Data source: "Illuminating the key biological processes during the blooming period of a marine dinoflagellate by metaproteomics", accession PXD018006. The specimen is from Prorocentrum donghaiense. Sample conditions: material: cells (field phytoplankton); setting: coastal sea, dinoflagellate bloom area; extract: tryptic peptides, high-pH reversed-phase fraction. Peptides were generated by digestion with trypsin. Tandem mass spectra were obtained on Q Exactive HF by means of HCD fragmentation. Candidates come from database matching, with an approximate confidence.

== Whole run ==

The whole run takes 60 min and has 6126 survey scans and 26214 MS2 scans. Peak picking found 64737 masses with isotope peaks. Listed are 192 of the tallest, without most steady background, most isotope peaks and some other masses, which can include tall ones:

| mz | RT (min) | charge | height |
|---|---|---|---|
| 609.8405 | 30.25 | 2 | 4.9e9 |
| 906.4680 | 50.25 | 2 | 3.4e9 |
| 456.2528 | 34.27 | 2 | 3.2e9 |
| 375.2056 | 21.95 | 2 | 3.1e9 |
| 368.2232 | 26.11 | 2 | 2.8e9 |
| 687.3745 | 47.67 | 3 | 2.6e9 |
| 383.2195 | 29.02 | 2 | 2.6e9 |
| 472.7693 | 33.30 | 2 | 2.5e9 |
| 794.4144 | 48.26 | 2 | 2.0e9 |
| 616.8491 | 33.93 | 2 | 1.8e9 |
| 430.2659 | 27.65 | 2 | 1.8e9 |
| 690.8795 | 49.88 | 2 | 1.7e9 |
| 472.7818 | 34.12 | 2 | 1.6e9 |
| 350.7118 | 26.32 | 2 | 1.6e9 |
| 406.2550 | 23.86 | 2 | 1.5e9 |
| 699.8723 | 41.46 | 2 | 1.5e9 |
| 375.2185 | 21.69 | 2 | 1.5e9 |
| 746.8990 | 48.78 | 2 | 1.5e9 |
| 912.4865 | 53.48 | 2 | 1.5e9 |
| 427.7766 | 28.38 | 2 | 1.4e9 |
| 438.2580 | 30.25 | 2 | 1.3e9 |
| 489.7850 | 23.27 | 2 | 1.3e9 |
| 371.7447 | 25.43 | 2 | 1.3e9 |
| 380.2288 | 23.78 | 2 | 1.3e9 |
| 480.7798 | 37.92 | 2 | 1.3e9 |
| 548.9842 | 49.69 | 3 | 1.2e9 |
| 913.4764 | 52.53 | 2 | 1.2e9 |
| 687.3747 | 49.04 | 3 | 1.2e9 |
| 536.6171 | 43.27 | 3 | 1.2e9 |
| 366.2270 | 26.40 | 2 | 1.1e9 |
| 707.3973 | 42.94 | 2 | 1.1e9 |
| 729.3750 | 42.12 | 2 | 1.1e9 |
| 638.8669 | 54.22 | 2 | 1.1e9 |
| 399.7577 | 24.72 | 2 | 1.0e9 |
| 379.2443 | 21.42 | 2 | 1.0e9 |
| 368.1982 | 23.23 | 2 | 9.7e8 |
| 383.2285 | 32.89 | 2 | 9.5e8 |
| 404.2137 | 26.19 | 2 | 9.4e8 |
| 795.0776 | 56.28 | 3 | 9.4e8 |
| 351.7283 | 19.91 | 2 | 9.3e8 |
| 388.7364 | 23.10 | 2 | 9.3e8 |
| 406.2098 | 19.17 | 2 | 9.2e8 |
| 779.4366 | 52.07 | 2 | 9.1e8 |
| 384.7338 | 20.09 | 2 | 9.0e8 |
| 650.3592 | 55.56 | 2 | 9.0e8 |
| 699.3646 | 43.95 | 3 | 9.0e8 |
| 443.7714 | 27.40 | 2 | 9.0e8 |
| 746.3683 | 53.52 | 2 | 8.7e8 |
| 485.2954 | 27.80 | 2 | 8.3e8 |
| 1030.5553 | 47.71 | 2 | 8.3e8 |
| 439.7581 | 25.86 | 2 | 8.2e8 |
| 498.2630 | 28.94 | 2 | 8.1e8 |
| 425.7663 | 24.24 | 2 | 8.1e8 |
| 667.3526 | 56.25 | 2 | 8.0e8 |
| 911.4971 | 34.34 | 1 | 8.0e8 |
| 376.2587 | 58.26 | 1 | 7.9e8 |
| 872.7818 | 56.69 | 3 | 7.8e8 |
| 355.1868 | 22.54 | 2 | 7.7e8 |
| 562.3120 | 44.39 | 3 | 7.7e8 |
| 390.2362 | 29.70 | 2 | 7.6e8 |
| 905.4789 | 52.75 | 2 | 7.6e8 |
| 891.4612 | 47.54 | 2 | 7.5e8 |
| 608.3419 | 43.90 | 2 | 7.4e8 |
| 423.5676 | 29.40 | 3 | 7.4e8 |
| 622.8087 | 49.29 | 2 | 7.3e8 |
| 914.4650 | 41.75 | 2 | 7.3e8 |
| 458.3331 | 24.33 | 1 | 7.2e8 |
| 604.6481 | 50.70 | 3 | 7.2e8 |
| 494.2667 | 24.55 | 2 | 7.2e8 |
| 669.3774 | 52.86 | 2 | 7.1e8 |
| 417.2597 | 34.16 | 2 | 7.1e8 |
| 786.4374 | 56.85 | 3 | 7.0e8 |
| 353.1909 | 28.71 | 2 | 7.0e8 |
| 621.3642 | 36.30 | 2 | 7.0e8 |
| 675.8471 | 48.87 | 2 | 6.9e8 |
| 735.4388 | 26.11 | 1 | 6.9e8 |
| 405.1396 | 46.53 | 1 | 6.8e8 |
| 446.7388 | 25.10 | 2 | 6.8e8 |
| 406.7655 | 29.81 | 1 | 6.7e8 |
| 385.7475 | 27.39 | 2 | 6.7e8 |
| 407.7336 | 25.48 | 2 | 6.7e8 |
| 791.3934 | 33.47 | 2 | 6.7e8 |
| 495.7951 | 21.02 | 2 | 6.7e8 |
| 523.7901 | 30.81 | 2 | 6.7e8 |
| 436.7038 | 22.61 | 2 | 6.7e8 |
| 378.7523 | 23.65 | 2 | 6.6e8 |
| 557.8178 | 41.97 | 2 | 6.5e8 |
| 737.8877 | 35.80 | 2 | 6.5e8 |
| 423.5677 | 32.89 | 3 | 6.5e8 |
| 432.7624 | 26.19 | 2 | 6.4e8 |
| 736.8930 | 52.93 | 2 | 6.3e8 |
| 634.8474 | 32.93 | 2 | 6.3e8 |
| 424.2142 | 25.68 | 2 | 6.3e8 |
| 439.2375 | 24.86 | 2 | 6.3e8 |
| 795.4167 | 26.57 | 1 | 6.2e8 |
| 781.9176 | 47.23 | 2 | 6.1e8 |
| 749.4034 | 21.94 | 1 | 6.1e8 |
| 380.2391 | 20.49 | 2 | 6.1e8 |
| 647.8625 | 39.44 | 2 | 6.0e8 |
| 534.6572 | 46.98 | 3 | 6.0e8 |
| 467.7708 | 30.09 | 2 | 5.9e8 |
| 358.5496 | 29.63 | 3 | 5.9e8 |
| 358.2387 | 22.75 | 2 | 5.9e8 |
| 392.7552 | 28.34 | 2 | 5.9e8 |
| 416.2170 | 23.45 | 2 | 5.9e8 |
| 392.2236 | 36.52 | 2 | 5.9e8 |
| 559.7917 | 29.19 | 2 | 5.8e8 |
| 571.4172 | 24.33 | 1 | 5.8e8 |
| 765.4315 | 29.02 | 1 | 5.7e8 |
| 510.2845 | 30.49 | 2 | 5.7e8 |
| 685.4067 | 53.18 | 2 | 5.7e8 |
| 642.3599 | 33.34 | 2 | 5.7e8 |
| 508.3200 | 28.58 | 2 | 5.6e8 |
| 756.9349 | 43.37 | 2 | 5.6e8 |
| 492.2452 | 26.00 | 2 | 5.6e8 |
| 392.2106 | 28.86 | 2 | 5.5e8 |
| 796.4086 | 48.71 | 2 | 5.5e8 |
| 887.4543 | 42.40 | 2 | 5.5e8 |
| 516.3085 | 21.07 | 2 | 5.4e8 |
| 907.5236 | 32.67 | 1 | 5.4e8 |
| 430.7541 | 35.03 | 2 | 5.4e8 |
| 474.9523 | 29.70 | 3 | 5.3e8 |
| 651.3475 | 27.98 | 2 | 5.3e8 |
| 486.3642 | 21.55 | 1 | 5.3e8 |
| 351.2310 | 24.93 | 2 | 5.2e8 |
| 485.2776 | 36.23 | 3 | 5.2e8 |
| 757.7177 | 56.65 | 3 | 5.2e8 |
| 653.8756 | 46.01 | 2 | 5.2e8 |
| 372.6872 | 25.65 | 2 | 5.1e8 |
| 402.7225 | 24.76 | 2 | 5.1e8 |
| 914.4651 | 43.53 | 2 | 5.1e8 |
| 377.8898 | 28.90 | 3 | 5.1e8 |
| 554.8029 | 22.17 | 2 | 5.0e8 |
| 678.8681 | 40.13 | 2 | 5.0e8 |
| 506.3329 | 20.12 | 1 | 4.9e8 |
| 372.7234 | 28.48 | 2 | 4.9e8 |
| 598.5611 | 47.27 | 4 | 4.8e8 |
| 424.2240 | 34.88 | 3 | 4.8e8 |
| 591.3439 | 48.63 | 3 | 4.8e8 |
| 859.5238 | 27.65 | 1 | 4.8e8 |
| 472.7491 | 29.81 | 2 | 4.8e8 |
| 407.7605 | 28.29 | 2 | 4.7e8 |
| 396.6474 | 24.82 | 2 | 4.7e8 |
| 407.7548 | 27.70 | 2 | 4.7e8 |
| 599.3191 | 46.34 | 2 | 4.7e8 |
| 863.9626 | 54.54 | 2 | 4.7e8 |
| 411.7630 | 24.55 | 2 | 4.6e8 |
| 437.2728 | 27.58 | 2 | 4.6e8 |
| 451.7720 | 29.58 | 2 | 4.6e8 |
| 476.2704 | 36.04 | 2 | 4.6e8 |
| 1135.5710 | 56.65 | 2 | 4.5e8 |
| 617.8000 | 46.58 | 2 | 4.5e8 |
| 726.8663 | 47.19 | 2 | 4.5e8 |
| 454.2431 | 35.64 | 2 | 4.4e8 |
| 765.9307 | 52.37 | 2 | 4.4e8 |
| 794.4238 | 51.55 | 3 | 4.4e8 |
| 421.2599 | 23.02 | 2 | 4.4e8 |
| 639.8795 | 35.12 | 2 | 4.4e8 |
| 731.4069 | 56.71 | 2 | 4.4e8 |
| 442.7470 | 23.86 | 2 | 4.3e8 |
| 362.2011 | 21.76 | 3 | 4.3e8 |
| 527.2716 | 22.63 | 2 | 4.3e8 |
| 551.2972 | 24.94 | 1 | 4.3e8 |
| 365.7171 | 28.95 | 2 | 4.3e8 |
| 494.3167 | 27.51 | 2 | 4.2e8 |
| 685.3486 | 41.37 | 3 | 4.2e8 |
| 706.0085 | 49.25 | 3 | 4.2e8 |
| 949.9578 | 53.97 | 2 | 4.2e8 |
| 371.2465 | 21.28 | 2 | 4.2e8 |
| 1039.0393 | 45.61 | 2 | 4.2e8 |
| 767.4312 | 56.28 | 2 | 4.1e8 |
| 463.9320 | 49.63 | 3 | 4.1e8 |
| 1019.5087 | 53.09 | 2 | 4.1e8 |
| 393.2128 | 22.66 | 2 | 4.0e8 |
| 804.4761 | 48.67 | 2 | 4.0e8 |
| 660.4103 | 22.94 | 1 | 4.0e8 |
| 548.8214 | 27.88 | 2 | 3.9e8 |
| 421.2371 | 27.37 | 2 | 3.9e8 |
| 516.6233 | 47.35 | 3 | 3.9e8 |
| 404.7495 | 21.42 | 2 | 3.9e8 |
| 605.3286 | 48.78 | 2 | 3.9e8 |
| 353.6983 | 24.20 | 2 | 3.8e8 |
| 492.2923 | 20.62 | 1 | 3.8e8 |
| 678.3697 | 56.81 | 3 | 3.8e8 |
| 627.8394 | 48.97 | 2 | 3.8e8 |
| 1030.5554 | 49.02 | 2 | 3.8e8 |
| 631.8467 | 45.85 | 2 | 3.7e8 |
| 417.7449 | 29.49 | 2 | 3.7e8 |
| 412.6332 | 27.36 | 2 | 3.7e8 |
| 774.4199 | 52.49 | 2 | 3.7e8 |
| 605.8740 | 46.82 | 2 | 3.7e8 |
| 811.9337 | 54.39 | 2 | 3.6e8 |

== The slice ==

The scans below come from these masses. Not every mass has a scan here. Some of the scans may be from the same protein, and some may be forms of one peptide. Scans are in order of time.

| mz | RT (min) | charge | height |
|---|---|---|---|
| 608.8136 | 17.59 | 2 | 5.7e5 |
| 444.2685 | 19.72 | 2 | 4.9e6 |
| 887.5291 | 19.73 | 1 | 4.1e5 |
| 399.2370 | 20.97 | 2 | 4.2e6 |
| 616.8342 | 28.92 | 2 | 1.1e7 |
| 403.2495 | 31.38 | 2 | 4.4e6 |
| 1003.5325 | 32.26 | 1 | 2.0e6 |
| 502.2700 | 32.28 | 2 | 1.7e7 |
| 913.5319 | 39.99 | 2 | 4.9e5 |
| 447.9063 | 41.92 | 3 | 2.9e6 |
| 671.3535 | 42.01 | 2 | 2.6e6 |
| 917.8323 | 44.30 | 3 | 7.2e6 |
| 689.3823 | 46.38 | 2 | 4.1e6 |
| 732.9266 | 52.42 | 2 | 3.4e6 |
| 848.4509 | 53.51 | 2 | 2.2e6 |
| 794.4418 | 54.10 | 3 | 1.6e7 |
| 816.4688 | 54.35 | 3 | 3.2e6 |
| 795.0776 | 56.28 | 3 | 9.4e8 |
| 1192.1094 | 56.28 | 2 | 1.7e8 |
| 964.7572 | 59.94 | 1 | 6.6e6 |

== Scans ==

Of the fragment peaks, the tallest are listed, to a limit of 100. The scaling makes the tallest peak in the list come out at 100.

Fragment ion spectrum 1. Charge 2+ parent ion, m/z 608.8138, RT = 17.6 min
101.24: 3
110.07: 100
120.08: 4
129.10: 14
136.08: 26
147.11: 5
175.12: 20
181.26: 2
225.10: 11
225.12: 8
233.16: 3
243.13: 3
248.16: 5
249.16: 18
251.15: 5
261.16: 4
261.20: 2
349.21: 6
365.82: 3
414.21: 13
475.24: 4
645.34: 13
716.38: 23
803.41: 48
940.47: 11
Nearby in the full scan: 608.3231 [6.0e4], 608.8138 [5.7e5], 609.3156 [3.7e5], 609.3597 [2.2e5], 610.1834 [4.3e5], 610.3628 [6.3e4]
Matched peaks: 110.07 imm(H), 803.41 y7, 136.08 imm(Y), 716.38 y6, 175.12 y1, 249.16 a2, 414.21 b3, 645.34 y5, 225.10 HS internal, 940.47 y8, 251.15 LH internal, 475.24 y3
Potential peptides:
* YLHSAGIYHR (45%)
* YIHSAGIYHR (45%)
From: Mitogen-activated protein kinase (PCOR1329_LOCUS18906, A0ABN9R9X9, Prorocentrum cordatum)

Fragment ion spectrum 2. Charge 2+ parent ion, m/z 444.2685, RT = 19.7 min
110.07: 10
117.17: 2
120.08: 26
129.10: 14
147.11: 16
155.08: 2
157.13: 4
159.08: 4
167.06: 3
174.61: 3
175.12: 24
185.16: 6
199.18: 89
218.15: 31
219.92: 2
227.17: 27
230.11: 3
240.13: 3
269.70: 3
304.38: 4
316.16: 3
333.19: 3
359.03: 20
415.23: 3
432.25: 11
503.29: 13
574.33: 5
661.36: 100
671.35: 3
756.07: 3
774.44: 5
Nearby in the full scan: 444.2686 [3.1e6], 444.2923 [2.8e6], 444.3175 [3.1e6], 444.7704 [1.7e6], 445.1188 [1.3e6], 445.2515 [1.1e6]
Matched peaks: 661.36 y7, 199.18 a2, 227.17 b2, 175.12 y1, 503.29 y5, 432.25 y4, 574.33 y6, 774.44 y8, 159.08 SA internal, 316.16 y3-17, 230.11 SAA internal, 333.19 y3, 415.23 y4-17
Potential peptides:
* IISAAVGTR (99%)
From: Acyltransferase (PCOR1329_LOCUS42705, A0ABN9TVI3, Prorocentrum cordatum)

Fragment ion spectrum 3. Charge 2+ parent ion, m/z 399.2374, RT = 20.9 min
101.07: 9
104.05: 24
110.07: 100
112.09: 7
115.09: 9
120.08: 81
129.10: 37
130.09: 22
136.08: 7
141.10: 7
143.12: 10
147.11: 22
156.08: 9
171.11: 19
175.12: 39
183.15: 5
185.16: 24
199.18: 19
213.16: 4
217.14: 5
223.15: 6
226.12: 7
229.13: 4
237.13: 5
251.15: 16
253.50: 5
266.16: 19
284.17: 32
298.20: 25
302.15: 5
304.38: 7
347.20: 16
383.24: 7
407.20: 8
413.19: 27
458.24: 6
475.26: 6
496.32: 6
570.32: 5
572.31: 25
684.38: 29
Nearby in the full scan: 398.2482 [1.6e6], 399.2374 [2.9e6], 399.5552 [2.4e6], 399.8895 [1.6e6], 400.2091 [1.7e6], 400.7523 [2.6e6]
Matched peaks: nothing assigned
Potential peptides: no confident match

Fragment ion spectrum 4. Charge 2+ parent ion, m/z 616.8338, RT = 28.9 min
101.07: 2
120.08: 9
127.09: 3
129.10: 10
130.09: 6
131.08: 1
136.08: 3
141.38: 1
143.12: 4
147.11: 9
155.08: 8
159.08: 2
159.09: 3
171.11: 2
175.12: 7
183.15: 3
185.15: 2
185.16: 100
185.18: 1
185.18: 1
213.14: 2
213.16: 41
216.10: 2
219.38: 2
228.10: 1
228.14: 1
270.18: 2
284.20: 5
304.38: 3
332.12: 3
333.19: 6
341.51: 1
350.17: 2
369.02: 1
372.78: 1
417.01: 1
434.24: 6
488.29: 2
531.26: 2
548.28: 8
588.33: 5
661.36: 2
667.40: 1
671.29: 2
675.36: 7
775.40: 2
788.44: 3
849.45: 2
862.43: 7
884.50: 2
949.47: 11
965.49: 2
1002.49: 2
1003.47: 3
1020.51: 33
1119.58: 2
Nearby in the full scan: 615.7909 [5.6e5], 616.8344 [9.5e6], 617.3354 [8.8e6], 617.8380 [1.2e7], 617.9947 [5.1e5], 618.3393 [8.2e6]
Matched peaks: 185.16 a2, 213.16 b2, 1020.51 y9, 949.47 y8, 129.10 y1-18, 147.11 y1, 548.28 y4, 862.43 y7, 434.24 y3, 333.19 y2, 130.09 y1-17, 284.20 b3, 143.12 VA-28 internal, 1003.47 y9-17, 159.09 imm(W), 661.36 y5, 159.08 AS internal, 1119.58 y10, 1002.49 y9-18, 775.40 y6, 171.11 VA internal, 531.26 y4-17, 216.10 NT internal, 228.14 NL internal, 131.08 AS-28 internal
Potential peptides:
* LVASSNLNTWK (99%)
From: Protein transport protein sec31 (PCOR1329_LOCUS12134, A0ABN9QI38, Prorocentrum cordatum)

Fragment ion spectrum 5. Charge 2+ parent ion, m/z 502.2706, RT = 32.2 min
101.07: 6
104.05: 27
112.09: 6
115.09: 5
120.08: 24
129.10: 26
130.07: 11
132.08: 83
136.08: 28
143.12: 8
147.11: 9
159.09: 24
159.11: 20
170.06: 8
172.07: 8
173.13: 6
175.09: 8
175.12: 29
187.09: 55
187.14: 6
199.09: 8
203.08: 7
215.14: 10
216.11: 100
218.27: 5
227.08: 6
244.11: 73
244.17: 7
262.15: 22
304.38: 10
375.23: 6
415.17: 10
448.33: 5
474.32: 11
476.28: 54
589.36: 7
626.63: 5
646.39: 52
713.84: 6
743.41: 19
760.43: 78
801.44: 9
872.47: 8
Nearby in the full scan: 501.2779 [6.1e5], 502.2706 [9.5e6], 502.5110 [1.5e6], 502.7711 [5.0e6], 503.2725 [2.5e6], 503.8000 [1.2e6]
Matched peaks: 216.11 a2, 760.43 y7, 244.11 b2, 476.28 y4, 646.39 y6, 175.12 y1, 159.09 imm(W), 262.15 y2, 743.41 y7-17, 415.17 b4, 215.14 IT internal, 172.07 NG internal, 589.36 y5, 187.14 IT-28 internal, 375.23 y3, 112.09 imm(R-17)
Potential peptides:
* GWNGITISR (99%)
From: Uncharacterized protein (PCOR1329_LOCUS39480, A0ABN9TJC8, Prorocentrum cordatum)

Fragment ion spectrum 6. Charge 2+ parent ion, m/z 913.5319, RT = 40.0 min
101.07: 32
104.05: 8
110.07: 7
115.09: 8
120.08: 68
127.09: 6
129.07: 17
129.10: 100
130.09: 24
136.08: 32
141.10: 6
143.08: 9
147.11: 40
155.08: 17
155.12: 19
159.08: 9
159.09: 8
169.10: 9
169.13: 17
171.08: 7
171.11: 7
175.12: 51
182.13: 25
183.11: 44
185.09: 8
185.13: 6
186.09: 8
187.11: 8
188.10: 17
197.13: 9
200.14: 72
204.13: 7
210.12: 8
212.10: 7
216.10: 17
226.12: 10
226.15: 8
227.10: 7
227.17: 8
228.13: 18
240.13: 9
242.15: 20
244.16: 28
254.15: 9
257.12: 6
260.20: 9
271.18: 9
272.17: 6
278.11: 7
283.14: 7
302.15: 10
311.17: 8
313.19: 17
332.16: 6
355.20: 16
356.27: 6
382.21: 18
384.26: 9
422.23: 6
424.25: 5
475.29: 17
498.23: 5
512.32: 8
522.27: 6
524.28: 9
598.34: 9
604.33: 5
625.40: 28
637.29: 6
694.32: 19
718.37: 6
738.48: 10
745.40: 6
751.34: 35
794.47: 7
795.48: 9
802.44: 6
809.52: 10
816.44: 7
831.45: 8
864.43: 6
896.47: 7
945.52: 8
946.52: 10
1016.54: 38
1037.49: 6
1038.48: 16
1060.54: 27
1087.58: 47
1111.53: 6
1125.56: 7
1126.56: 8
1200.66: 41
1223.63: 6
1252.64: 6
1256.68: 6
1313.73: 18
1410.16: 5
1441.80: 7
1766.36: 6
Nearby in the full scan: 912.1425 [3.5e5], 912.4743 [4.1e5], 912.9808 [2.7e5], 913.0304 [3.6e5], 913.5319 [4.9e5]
Matched peaks: 129.10 y1-18, 200.14 b2, 1087.58 y10, 183.11 b2-17, 1200.66 y11, 147.11 y1, 1016.54 y9, 101.07 imm(Q), 625.40 b6, 182.13 b2-18, 130.09 y1-17, 242.15 IAG internal, 1313.73 y12, 313.19 ALQ internal, 475.29 y4, 738.48 b7, 809.52 b8, 384.26 b4, 254.15 b3-17, 260.20 y2, 271.18 b3, 512.32 b5, 831.45 y7, 1441.80 y13, 718.37 y6, 356.27 a4, 257.12 AGQ internal, 604.33 y5
Potential peptides:
* KAALQIIAGQLNESQIK isolated at M+1 (99%)
From: Calmodulin (PCOR1329_LOCUS17204, A0ABN9R383, Prorocentrum cordatum)

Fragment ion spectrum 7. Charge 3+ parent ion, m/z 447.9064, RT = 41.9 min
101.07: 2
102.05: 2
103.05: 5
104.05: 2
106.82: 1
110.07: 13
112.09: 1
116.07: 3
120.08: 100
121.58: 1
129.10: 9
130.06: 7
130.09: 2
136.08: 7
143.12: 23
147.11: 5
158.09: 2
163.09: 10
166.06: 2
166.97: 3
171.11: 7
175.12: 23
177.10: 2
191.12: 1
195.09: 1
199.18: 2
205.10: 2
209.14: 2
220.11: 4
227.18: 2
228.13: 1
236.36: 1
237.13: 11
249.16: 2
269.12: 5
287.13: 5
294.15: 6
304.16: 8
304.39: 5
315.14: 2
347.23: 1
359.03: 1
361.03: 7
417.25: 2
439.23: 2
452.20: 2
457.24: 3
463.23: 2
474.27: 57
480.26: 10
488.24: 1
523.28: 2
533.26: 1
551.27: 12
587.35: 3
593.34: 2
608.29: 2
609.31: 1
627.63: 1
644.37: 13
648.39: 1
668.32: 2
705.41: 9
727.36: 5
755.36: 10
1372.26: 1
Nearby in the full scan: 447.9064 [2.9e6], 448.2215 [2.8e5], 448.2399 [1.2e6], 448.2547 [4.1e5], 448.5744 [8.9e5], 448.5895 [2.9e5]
Matched peaks: 120.08 imm(F), 474.27 y4, 175.12 y1, 143.12 GI-28 internal, 110.07 imm(H), 644.37 y6, 551.27 b5, 237.13 b2, 755.36 b7, 304.16 y2, 171.11 GI internal, 294.15 b3, 727.36 a7, 287.13 y2-17, 587.35 y5, 457.24 y4-17, 205.10 FG internal, 315.14 GWA internal, 417.25 y3, 177.10 FG-28 internal, 452.20 HGWA internal, 158.09 y1-17, 523.28 a5, 209.14 a2, 102.05 imm(E), 228.13 GIG internal, 112.09 imm(R-17), 195.09 HG internal, 533.26 b5-18
Potential peptides:
* VHGWAFGIGLER (99%)
From: FDX-ACB domain-containing protein (PCOR1329_LOCUS48550, A0ABN9ULJ9, Prorocentrum cordatum)

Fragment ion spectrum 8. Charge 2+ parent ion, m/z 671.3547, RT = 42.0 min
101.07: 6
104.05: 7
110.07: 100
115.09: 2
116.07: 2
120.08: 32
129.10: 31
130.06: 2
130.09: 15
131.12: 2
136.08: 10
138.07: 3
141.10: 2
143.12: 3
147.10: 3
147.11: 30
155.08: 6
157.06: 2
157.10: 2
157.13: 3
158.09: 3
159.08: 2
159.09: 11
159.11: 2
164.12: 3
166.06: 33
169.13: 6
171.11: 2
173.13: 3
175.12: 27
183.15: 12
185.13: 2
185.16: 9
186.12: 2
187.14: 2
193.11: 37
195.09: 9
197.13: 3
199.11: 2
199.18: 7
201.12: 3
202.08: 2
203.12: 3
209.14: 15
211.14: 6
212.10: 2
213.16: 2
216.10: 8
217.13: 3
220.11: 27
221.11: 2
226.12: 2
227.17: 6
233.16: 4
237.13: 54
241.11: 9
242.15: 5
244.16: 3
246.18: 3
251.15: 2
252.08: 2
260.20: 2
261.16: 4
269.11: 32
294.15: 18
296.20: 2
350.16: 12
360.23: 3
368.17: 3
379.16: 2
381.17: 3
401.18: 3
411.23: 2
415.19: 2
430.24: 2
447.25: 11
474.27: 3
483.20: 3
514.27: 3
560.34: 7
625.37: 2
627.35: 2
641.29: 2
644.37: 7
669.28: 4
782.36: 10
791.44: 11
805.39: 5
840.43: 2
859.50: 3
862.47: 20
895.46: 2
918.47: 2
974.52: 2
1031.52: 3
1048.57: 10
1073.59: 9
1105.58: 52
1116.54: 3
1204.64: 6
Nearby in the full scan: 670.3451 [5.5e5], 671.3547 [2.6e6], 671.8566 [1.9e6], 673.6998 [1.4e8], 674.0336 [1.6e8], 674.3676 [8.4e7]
The same neutral mass as scan 7, in a different charge state and at about the same time. Recurring here: that scan's b2, b3, y1, y4 and y6.
Matched peaks: 110.07 imm(H), 237.13 b2, 1105.58 y10, 120.08 imm(F), 175.12 y1, 862.47 y8, 294.15 b3, 209.14 a2, 159.09 imm(W), 791.44 y7, 195.09 HG internal, 644.37 y6, 381.17 HGW internal, 158.09 y1-17, 143.12 GI-28 internal, 474.27 y4, 171.11 GI internal
Potential peptides:
* VHGWAFGIGLER (99%)
From: FDX-ACB domain-containing protein (PCOR1329_LOCUS48550, A0ABN9ULJ9, Prorocentrum cordatum)

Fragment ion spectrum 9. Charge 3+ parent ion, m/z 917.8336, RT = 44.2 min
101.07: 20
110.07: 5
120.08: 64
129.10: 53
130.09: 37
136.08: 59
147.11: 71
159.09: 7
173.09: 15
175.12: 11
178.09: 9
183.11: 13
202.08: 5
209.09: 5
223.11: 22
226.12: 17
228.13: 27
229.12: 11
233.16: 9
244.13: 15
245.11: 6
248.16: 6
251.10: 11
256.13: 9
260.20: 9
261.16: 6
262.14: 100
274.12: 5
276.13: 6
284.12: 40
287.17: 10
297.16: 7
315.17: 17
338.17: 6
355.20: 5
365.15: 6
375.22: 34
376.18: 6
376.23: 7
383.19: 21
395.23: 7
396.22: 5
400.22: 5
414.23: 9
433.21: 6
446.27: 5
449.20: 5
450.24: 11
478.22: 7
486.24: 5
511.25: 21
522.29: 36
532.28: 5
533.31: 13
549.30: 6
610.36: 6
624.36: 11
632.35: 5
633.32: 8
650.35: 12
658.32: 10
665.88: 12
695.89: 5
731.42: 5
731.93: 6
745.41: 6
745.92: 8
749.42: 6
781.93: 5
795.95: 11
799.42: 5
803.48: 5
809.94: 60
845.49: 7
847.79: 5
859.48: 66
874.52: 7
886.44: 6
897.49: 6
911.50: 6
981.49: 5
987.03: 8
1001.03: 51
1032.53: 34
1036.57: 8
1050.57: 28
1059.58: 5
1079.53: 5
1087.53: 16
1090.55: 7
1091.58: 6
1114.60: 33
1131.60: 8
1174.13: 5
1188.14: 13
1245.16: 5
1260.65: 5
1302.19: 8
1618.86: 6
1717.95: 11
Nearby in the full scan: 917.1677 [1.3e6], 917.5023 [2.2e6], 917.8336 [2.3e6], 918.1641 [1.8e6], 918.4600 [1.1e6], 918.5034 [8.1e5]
Matched peaks: nothing assigned
Potential peptides: no reliable match

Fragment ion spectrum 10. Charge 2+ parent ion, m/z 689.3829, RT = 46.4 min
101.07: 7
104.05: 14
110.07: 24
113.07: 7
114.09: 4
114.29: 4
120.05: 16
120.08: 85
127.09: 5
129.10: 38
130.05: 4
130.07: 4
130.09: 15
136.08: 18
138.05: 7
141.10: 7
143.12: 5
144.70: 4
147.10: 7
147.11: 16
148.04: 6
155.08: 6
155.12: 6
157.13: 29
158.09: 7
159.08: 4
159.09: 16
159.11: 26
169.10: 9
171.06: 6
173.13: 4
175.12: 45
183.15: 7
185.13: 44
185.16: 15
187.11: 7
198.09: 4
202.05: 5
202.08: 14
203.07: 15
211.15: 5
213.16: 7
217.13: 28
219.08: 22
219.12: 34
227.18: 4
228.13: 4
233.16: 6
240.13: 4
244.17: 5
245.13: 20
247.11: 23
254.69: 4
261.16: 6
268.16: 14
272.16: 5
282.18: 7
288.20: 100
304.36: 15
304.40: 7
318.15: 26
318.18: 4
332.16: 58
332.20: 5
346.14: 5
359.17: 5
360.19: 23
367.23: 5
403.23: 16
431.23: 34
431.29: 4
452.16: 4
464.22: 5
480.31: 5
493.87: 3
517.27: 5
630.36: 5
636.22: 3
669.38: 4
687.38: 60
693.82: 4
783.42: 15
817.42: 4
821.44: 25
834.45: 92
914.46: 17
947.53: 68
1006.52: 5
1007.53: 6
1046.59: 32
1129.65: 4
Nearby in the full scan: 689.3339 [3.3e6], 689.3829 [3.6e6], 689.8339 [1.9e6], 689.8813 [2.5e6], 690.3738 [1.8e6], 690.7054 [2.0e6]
Matched peaks: 288.20 y2, 834.45 y7, 120.08 imm(F), 947.53 y8, 687.38 y6, 332.16 b3, 175.12 y1, 185.13 b2, 431.23 b4, 219.12 M(ox)V-28 internal, 1046.59 y9, 157.13 a2, 318.15 AM(ox)V internal, 247.11 M(ox)V internal, 360.19 M(ox)VL internal, 219.08 AM(ox) internal, 403.23 a4, 185.16 VL-28 internal, 268.16 b3-64, 104.05 imm(M), 213.16 VL internal, 158.09 y1-17, 261.16 LF internal, 233.16 LF-28 internal, 630.36 y5, 367.23 b4-64, 517.27 y4, 228.13 IN internal, 817.42 y7-17
Potential peptides:
* IAM(ox)VLFGINDIR (99%)
From: FDX-ACB domain-containing protein (PCOR1329_LOCUS48550, A0ABN9ULJ9, Prorocentrum cordatum)

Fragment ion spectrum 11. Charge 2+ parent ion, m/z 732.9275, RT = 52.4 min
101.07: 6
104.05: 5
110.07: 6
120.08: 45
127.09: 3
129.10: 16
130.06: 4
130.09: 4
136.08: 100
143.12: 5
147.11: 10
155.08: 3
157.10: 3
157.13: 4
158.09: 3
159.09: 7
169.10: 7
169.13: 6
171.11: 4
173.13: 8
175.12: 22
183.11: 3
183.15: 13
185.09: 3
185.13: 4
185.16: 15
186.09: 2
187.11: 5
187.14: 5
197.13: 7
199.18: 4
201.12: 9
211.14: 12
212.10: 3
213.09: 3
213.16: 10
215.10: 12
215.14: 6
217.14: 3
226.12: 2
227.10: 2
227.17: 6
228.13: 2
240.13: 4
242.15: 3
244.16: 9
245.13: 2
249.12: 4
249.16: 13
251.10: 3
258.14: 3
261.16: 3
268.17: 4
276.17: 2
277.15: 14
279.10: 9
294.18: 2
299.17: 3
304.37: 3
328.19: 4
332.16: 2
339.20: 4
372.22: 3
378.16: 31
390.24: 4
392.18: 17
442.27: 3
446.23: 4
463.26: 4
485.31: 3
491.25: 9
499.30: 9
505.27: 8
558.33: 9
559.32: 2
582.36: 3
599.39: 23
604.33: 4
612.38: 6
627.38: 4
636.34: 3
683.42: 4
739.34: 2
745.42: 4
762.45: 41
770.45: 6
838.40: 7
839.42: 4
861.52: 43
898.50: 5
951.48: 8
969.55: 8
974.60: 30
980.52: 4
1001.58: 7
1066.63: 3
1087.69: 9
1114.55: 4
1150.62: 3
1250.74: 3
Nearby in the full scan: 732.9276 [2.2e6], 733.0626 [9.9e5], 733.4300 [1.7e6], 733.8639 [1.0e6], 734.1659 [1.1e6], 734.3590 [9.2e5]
Matched peaks: 136.08 imm(Y), 861.52 y7, 762.45 y6, 378.16 b3, 974.60 y8, 599.39 y5, 175.12 y1, 392.18 DYL internal, 185.16 LV-28 internal, 277.15 YL internal, 249.16 YL-28 internal, 183.15 PL-28 internal, 215.10 b2, 211.14 PL internal, 213.16 LV internal, 279.10 DY internal, 1087.69 y9, 491.25 b4, 505.27 DYLL internal, 197.13 IT-18 internal, 227.17 LL internal, 215.14 IT internal, 187.14 IT-28 internal, 187.11 a2, 604.33 b5, 463.26 a4, 745.42 y6-17, 199.18 LL-28 internal, 390.24 YLL internal, 485.31 y4-17, 582.36 y5-17, 158.09 y1-17, 372.22 y3-17, 1250.74 y10, 251.10 DY-28 internal, 276.17 y2
Potential peptides:
* VDYLLVYPLITR (99%)
From: F-box domain-containing protein (PCOR1329_LOCUS35758, A0ABN9T5G4, Prorocentrum cordatum)

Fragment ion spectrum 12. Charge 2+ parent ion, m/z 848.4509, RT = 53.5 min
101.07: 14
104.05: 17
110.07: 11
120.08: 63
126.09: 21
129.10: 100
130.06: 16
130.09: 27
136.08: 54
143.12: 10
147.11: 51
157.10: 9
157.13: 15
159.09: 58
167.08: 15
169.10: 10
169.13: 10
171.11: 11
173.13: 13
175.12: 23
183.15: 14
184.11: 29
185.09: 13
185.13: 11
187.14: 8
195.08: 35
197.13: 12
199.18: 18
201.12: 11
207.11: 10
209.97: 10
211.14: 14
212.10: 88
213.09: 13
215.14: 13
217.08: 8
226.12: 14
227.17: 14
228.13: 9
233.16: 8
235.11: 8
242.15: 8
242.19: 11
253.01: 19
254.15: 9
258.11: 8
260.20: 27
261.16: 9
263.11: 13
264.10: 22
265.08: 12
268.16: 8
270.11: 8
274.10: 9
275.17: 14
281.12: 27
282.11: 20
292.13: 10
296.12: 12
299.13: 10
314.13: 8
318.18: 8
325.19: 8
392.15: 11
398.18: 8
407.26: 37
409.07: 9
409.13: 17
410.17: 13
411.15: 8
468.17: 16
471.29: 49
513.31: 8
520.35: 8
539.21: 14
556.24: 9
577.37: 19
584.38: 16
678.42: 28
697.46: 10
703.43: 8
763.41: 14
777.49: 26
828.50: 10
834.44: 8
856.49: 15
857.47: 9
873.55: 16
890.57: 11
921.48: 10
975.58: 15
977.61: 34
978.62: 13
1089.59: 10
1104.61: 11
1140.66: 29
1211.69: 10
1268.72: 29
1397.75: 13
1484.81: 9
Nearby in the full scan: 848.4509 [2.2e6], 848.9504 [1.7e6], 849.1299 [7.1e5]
Matched peaks: 129.10 y1-18, 212.10 b2, 120.08 imm(F), 136.08 imm(Y), 147.11 y1, 407.26 y3, 195.08 b2-17, 977.61 y9, 1268.72 y12, 184.11 a2, 1140.66 y10, 678.42 y6, 281.12 b3-18, 130.09 y1-17, 260.20 y2, 777.49 y7, 282.11 b3-17, 577.37 y5, 873.55 y8-17, 468.17 b5-17, 167.08 PS-18 internal, 539.21 b6-17, 173.13 SI-28 internal, 1397.75 y13, 185.09 PS internal, 410.17 b4-18, 296.12 PSE-18 internal, 890.57 y8, 201.12 SI internal, 242.19 y2-18, 171.11 GI internal, 292.13 GAY internal, 299.13 b3, 1211.69 y11, 207.11 AY-28 internal, 143.12 GI-28 internal, 274.10 SEG internal, 261.16 IF internal, 556.24 b6, 1484.81 y14, 157.10 PS-28 internal, 318.18 GIF internal, 520.35 y4, 411.15 b4-17, 217.08 SE internal, 233.16 IF-28 internal, 235.11 AY internal, 258.11 EGA internal, 314.13 PSE internal
Potential peptides:
* NPSEGAYSIVTGIFLK (99%)
From: CSD domain-containing protein (PCOR1329_LOCUS71966, A0ABN9WZ77, Prorocentrum cordatum)

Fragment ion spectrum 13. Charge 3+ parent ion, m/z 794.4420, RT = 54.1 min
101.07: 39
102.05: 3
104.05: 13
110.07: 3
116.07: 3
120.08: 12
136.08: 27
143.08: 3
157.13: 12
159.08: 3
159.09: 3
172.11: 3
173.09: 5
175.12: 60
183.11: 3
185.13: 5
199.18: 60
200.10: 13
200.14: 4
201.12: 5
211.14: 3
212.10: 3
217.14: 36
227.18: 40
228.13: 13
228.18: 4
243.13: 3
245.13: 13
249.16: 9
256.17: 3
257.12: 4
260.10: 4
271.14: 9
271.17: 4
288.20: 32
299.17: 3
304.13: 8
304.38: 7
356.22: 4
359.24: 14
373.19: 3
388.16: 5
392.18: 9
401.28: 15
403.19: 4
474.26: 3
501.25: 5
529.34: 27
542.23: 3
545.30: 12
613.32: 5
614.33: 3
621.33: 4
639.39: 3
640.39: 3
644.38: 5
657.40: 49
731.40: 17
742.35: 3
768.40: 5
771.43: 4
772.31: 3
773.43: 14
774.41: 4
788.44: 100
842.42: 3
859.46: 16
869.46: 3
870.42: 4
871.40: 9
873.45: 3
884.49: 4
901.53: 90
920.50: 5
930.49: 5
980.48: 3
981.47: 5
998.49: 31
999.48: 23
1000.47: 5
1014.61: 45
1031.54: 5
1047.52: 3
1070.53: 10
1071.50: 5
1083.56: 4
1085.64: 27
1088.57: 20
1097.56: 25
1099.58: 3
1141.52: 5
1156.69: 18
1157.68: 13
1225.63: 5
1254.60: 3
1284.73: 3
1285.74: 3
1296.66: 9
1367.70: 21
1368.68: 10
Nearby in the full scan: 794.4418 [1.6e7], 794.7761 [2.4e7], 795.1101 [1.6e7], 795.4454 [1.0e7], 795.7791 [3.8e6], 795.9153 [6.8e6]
Matched peaks: nothing assigned
Potential peptides: unknown

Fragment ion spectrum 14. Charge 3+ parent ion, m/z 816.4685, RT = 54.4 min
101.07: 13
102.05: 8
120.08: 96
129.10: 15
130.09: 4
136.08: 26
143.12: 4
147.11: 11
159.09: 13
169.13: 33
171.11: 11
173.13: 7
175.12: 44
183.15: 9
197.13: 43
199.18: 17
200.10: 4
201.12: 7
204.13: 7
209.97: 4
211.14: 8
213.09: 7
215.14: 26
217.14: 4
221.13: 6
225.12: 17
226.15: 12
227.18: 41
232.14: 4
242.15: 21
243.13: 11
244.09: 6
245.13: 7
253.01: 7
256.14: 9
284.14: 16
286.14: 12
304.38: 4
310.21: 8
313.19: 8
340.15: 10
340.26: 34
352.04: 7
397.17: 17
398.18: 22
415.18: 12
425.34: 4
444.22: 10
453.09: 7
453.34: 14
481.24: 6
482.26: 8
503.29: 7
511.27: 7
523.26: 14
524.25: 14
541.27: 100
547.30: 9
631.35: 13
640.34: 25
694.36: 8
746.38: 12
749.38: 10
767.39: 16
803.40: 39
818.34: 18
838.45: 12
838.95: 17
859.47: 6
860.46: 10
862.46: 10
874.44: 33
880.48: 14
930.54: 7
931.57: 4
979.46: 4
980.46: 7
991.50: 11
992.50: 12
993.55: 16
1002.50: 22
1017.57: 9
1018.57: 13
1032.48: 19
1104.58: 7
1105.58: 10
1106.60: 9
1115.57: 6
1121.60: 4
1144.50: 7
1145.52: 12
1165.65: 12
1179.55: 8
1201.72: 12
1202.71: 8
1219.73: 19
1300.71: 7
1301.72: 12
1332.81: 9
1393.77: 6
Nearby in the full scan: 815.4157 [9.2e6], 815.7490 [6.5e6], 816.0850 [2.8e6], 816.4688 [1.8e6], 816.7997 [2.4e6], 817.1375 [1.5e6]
Matched peaks: 541.27 y5, 175.12 y1, 227.18 b2, 803.40 y7, 340.26 b3, 874.44 y8, 136.08 imm(Y), 640.34 y6, 1002.50 y9, 1219.73 b11, 199.18 a2, 523.26 y5-18, 453.34 b4, 524.25 y5-17, 101.07 imm(Q), 1201.72 b11-18, 444.22 y4, 1332.81 b12, 102.05 imm(E), 1202.71 b11-17, 313.19 LQA internal, 425.34 a4
Potential peptides:
* LLLLPKPEIDSILQAYVPPGDR (99%)
From: PPIase cyclophilin-type domain-containing protein (PCOR1329_LOCUS31241, A0ABN9SPD5, Prorocentrum cordatum)

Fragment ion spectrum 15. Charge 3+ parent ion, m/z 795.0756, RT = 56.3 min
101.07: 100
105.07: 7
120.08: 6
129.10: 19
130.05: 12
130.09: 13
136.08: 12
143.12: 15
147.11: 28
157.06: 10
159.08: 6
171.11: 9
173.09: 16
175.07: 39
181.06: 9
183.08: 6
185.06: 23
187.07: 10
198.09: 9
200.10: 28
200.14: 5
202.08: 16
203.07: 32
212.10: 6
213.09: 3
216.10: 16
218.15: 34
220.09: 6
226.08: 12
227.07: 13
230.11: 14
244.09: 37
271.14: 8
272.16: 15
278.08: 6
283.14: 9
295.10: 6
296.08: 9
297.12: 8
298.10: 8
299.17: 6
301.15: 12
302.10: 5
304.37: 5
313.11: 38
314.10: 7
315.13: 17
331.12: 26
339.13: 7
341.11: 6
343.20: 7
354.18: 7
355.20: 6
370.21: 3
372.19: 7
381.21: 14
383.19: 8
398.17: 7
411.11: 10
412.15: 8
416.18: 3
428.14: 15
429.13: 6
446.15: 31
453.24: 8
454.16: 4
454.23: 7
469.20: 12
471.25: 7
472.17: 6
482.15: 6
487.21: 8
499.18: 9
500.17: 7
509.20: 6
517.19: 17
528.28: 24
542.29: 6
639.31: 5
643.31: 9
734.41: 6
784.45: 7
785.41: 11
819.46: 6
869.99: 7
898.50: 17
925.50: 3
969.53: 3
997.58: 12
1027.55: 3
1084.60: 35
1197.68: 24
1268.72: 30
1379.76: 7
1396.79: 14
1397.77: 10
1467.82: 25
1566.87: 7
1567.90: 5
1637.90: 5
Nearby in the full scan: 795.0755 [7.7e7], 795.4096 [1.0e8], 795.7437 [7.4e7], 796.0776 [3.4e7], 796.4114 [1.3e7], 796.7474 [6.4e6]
Matched peaks: 101.07 imm(Q), 175.07 a2, 313.11 b3-18, 218.15 y2, 203.07 b2, 147.11 y1, 331.12 b3, 528.28 y4, 185.06 b2-18, 129.10 y1-18, 898.50 y7, 272.16 TAV internal, 381.21 y3, 130.09 y1-17, 301.15 AQT internal, 136.08 imm(Y), 997.58 y8, 785.41 y6, 283.14 AQT-18 internal, 343.20 TAVA internal, 314.10 b3-17, 372.19 AQTA internal, 120.08 imm(F), 639.31 y5-18, 200.14 y2-18, 416.18 SQEA internal
Potential peptides:
* DSQEAQTAVAQ(deam)ALAVLKEFYAK isolated at M+1 (55%)
* DSQEAQ(deam)TAVAQALAVLKEFYAK isolated at M+1 (20%)
* DSQEAQTAVAQALAVLKEFYAK isolated at M+2 (10%)
From: Uncharacterized protein (PCOR1329_LOCUS69069, A0ABN9WQA5, Prorocentrum cordatum)

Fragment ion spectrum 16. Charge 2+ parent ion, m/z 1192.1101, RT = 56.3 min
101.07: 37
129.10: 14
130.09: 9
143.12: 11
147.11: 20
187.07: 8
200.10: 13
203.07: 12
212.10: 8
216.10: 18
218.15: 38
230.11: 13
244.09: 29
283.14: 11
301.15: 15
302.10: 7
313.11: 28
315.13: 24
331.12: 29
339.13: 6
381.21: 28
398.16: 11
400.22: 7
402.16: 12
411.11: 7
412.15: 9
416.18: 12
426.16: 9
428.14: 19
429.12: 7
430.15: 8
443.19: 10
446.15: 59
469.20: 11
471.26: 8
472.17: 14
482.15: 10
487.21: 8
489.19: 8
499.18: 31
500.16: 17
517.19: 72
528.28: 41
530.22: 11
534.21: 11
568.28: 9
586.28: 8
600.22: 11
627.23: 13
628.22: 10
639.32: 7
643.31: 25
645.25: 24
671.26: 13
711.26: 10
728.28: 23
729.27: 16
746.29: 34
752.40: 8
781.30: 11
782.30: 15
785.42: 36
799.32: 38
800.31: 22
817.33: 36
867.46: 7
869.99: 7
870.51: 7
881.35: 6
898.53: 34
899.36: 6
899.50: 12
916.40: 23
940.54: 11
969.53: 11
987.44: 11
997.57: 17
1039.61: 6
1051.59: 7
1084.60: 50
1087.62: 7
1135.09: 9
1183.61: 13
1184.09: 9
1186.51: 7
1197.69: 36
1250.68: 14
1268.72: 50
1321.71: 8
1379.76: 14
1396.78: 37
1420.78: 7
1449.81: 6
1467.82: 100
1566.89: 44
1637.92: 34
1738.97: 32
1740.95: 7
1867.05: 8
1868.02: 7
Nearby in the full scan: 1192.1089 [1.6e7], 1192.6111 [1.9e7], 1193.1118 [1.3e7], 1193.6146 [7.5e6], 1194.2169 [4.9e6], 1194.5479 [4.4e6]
Matched peaks: 528.28 y4, 218.15 y2, 101.07 imm(Q), 785.42 y6, 331.12 b3, 381.21 y3, 313.11 b3-18, 147.11 y1, 997.57 y8, 129.10 y1-18, 203.07 b2, 130.09 y1-17, 639.32 y5-18, 1051.59 y9-17
Potential peptides:
* DSQEAQTAVAQ(deam)ALAVLKEFYAK isolated at M+1 (45%)
* DSQEAQ(deam)TAVAQALAVLKEFYAK isolated at M+1 (25%)
* DSQEAQTAVAQALAVLKEFYAK isolated at M+2 (5%)
From: Uncharacterized protein (PCOR1329_LOCUS69069, A0ABN9WQA5, Prorocentrum cordatum), if the peptide is right

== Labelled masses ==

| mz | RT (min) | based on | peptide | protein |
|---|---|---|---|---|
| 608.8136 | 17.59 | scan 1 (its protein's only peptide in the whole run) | YLHSAGIYHR (I or L uncertain) | Mitogen-activated protein kinase (A0ABN9R9X9) (rests on one peptide) |
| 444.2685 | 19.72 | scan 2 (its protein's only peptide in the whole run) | IISAAVGTR | Acyltransferase (A0ABN9TVI3) (rests on one peptide) |
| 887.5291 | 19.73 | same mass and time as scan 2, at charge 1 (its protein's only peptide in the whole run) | IISAAVGTR | Acyltransferase (A0ABN9TVI3) (rests on one peptide) |
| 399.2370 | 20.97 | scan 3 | unknown | - |
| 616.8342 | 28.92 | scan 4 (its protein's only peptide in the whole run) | LVASSNLNTWK | Protein transport protein sec31 (A0ABN9QI38) (rests on one peptide) |
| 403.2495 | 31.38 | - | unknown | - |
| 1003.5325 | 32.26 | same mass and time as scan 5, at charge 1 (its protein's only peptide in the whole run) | GWNGITISR | Uncharacterized protein (A0ABN9TJC8) (rests on one peptide) |
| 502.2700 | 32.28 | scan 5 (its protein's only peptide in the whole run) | GWNGITISR | Uncharacterized protein (A0ABN9TJC8) (rests on one peptide) |
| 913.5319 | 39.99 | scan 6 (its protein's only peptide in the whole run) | KAALQIIAGQLNESQIK isolated at M+1 | Calmodulin (A0ABN9R383) (rests on one peptide) |
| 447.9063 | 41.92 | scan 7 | VHGWAFGIGLER | FDX-ACB domain-containing protein (A0ABN9ULJ9) |
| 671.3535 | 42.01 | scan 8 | VHGWAFGIGLER | FDX-ACB domain-containing protein (A0ABN9ULJ9) |
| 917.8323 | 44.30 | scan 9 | unknown | - |
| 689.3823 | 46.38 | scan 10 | IAM(ox)VLFGINDIR | FDX-ACB domain-containing protein (A0ABN9ULJ9) |
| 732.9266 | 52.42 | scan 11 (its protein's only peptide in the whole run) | VDYLLVYPLITR | F-box domain-containing protein (A0ABN9T5G4) (rests on one peptide) |
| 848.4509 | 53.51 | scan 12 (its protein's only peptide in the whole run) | NPSEGAYSIVTGIFLK | CSD domain-containing protein (A0ABN9WZ77) (rests on one peptide) |
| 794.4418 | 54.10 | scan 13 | unknown | - |
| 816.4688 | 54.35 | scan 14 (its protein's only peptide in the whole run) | LLLLPKPEIDSILQAYVPPGDR | PPIase cyclophilin-type domain-containing protein (A0ABN9SPD5) (rests on one peptide) |
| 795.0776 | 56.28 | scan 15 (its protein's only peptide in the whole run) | DSQEAQTAVAQ(deam)ALAVLKEFYAK isolated at M+1 (uncertain) | Uncharacterized protein (A0ABN9WQA5) (rests on one peptide) |
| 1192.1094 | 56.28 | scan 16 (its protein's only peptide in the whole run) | DSQEAQTAVAQ(deam)ALAVLKEFYAK isolated at M+1 (only a guess) | Uncharacterized protein (A0ABN9WQA5), if the peptide is right (rests on one peptide) |
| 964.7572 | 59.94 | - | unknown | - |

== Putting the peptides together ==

- Scans 7, 8 and 10: 2 peptides of FDX-ACB domain-containing protein (PCOR1329_LOCUS48550, A0ABN9ULJ9, Prorocentrum cordatum). These scans cover residues 47-70 of its 189 residues.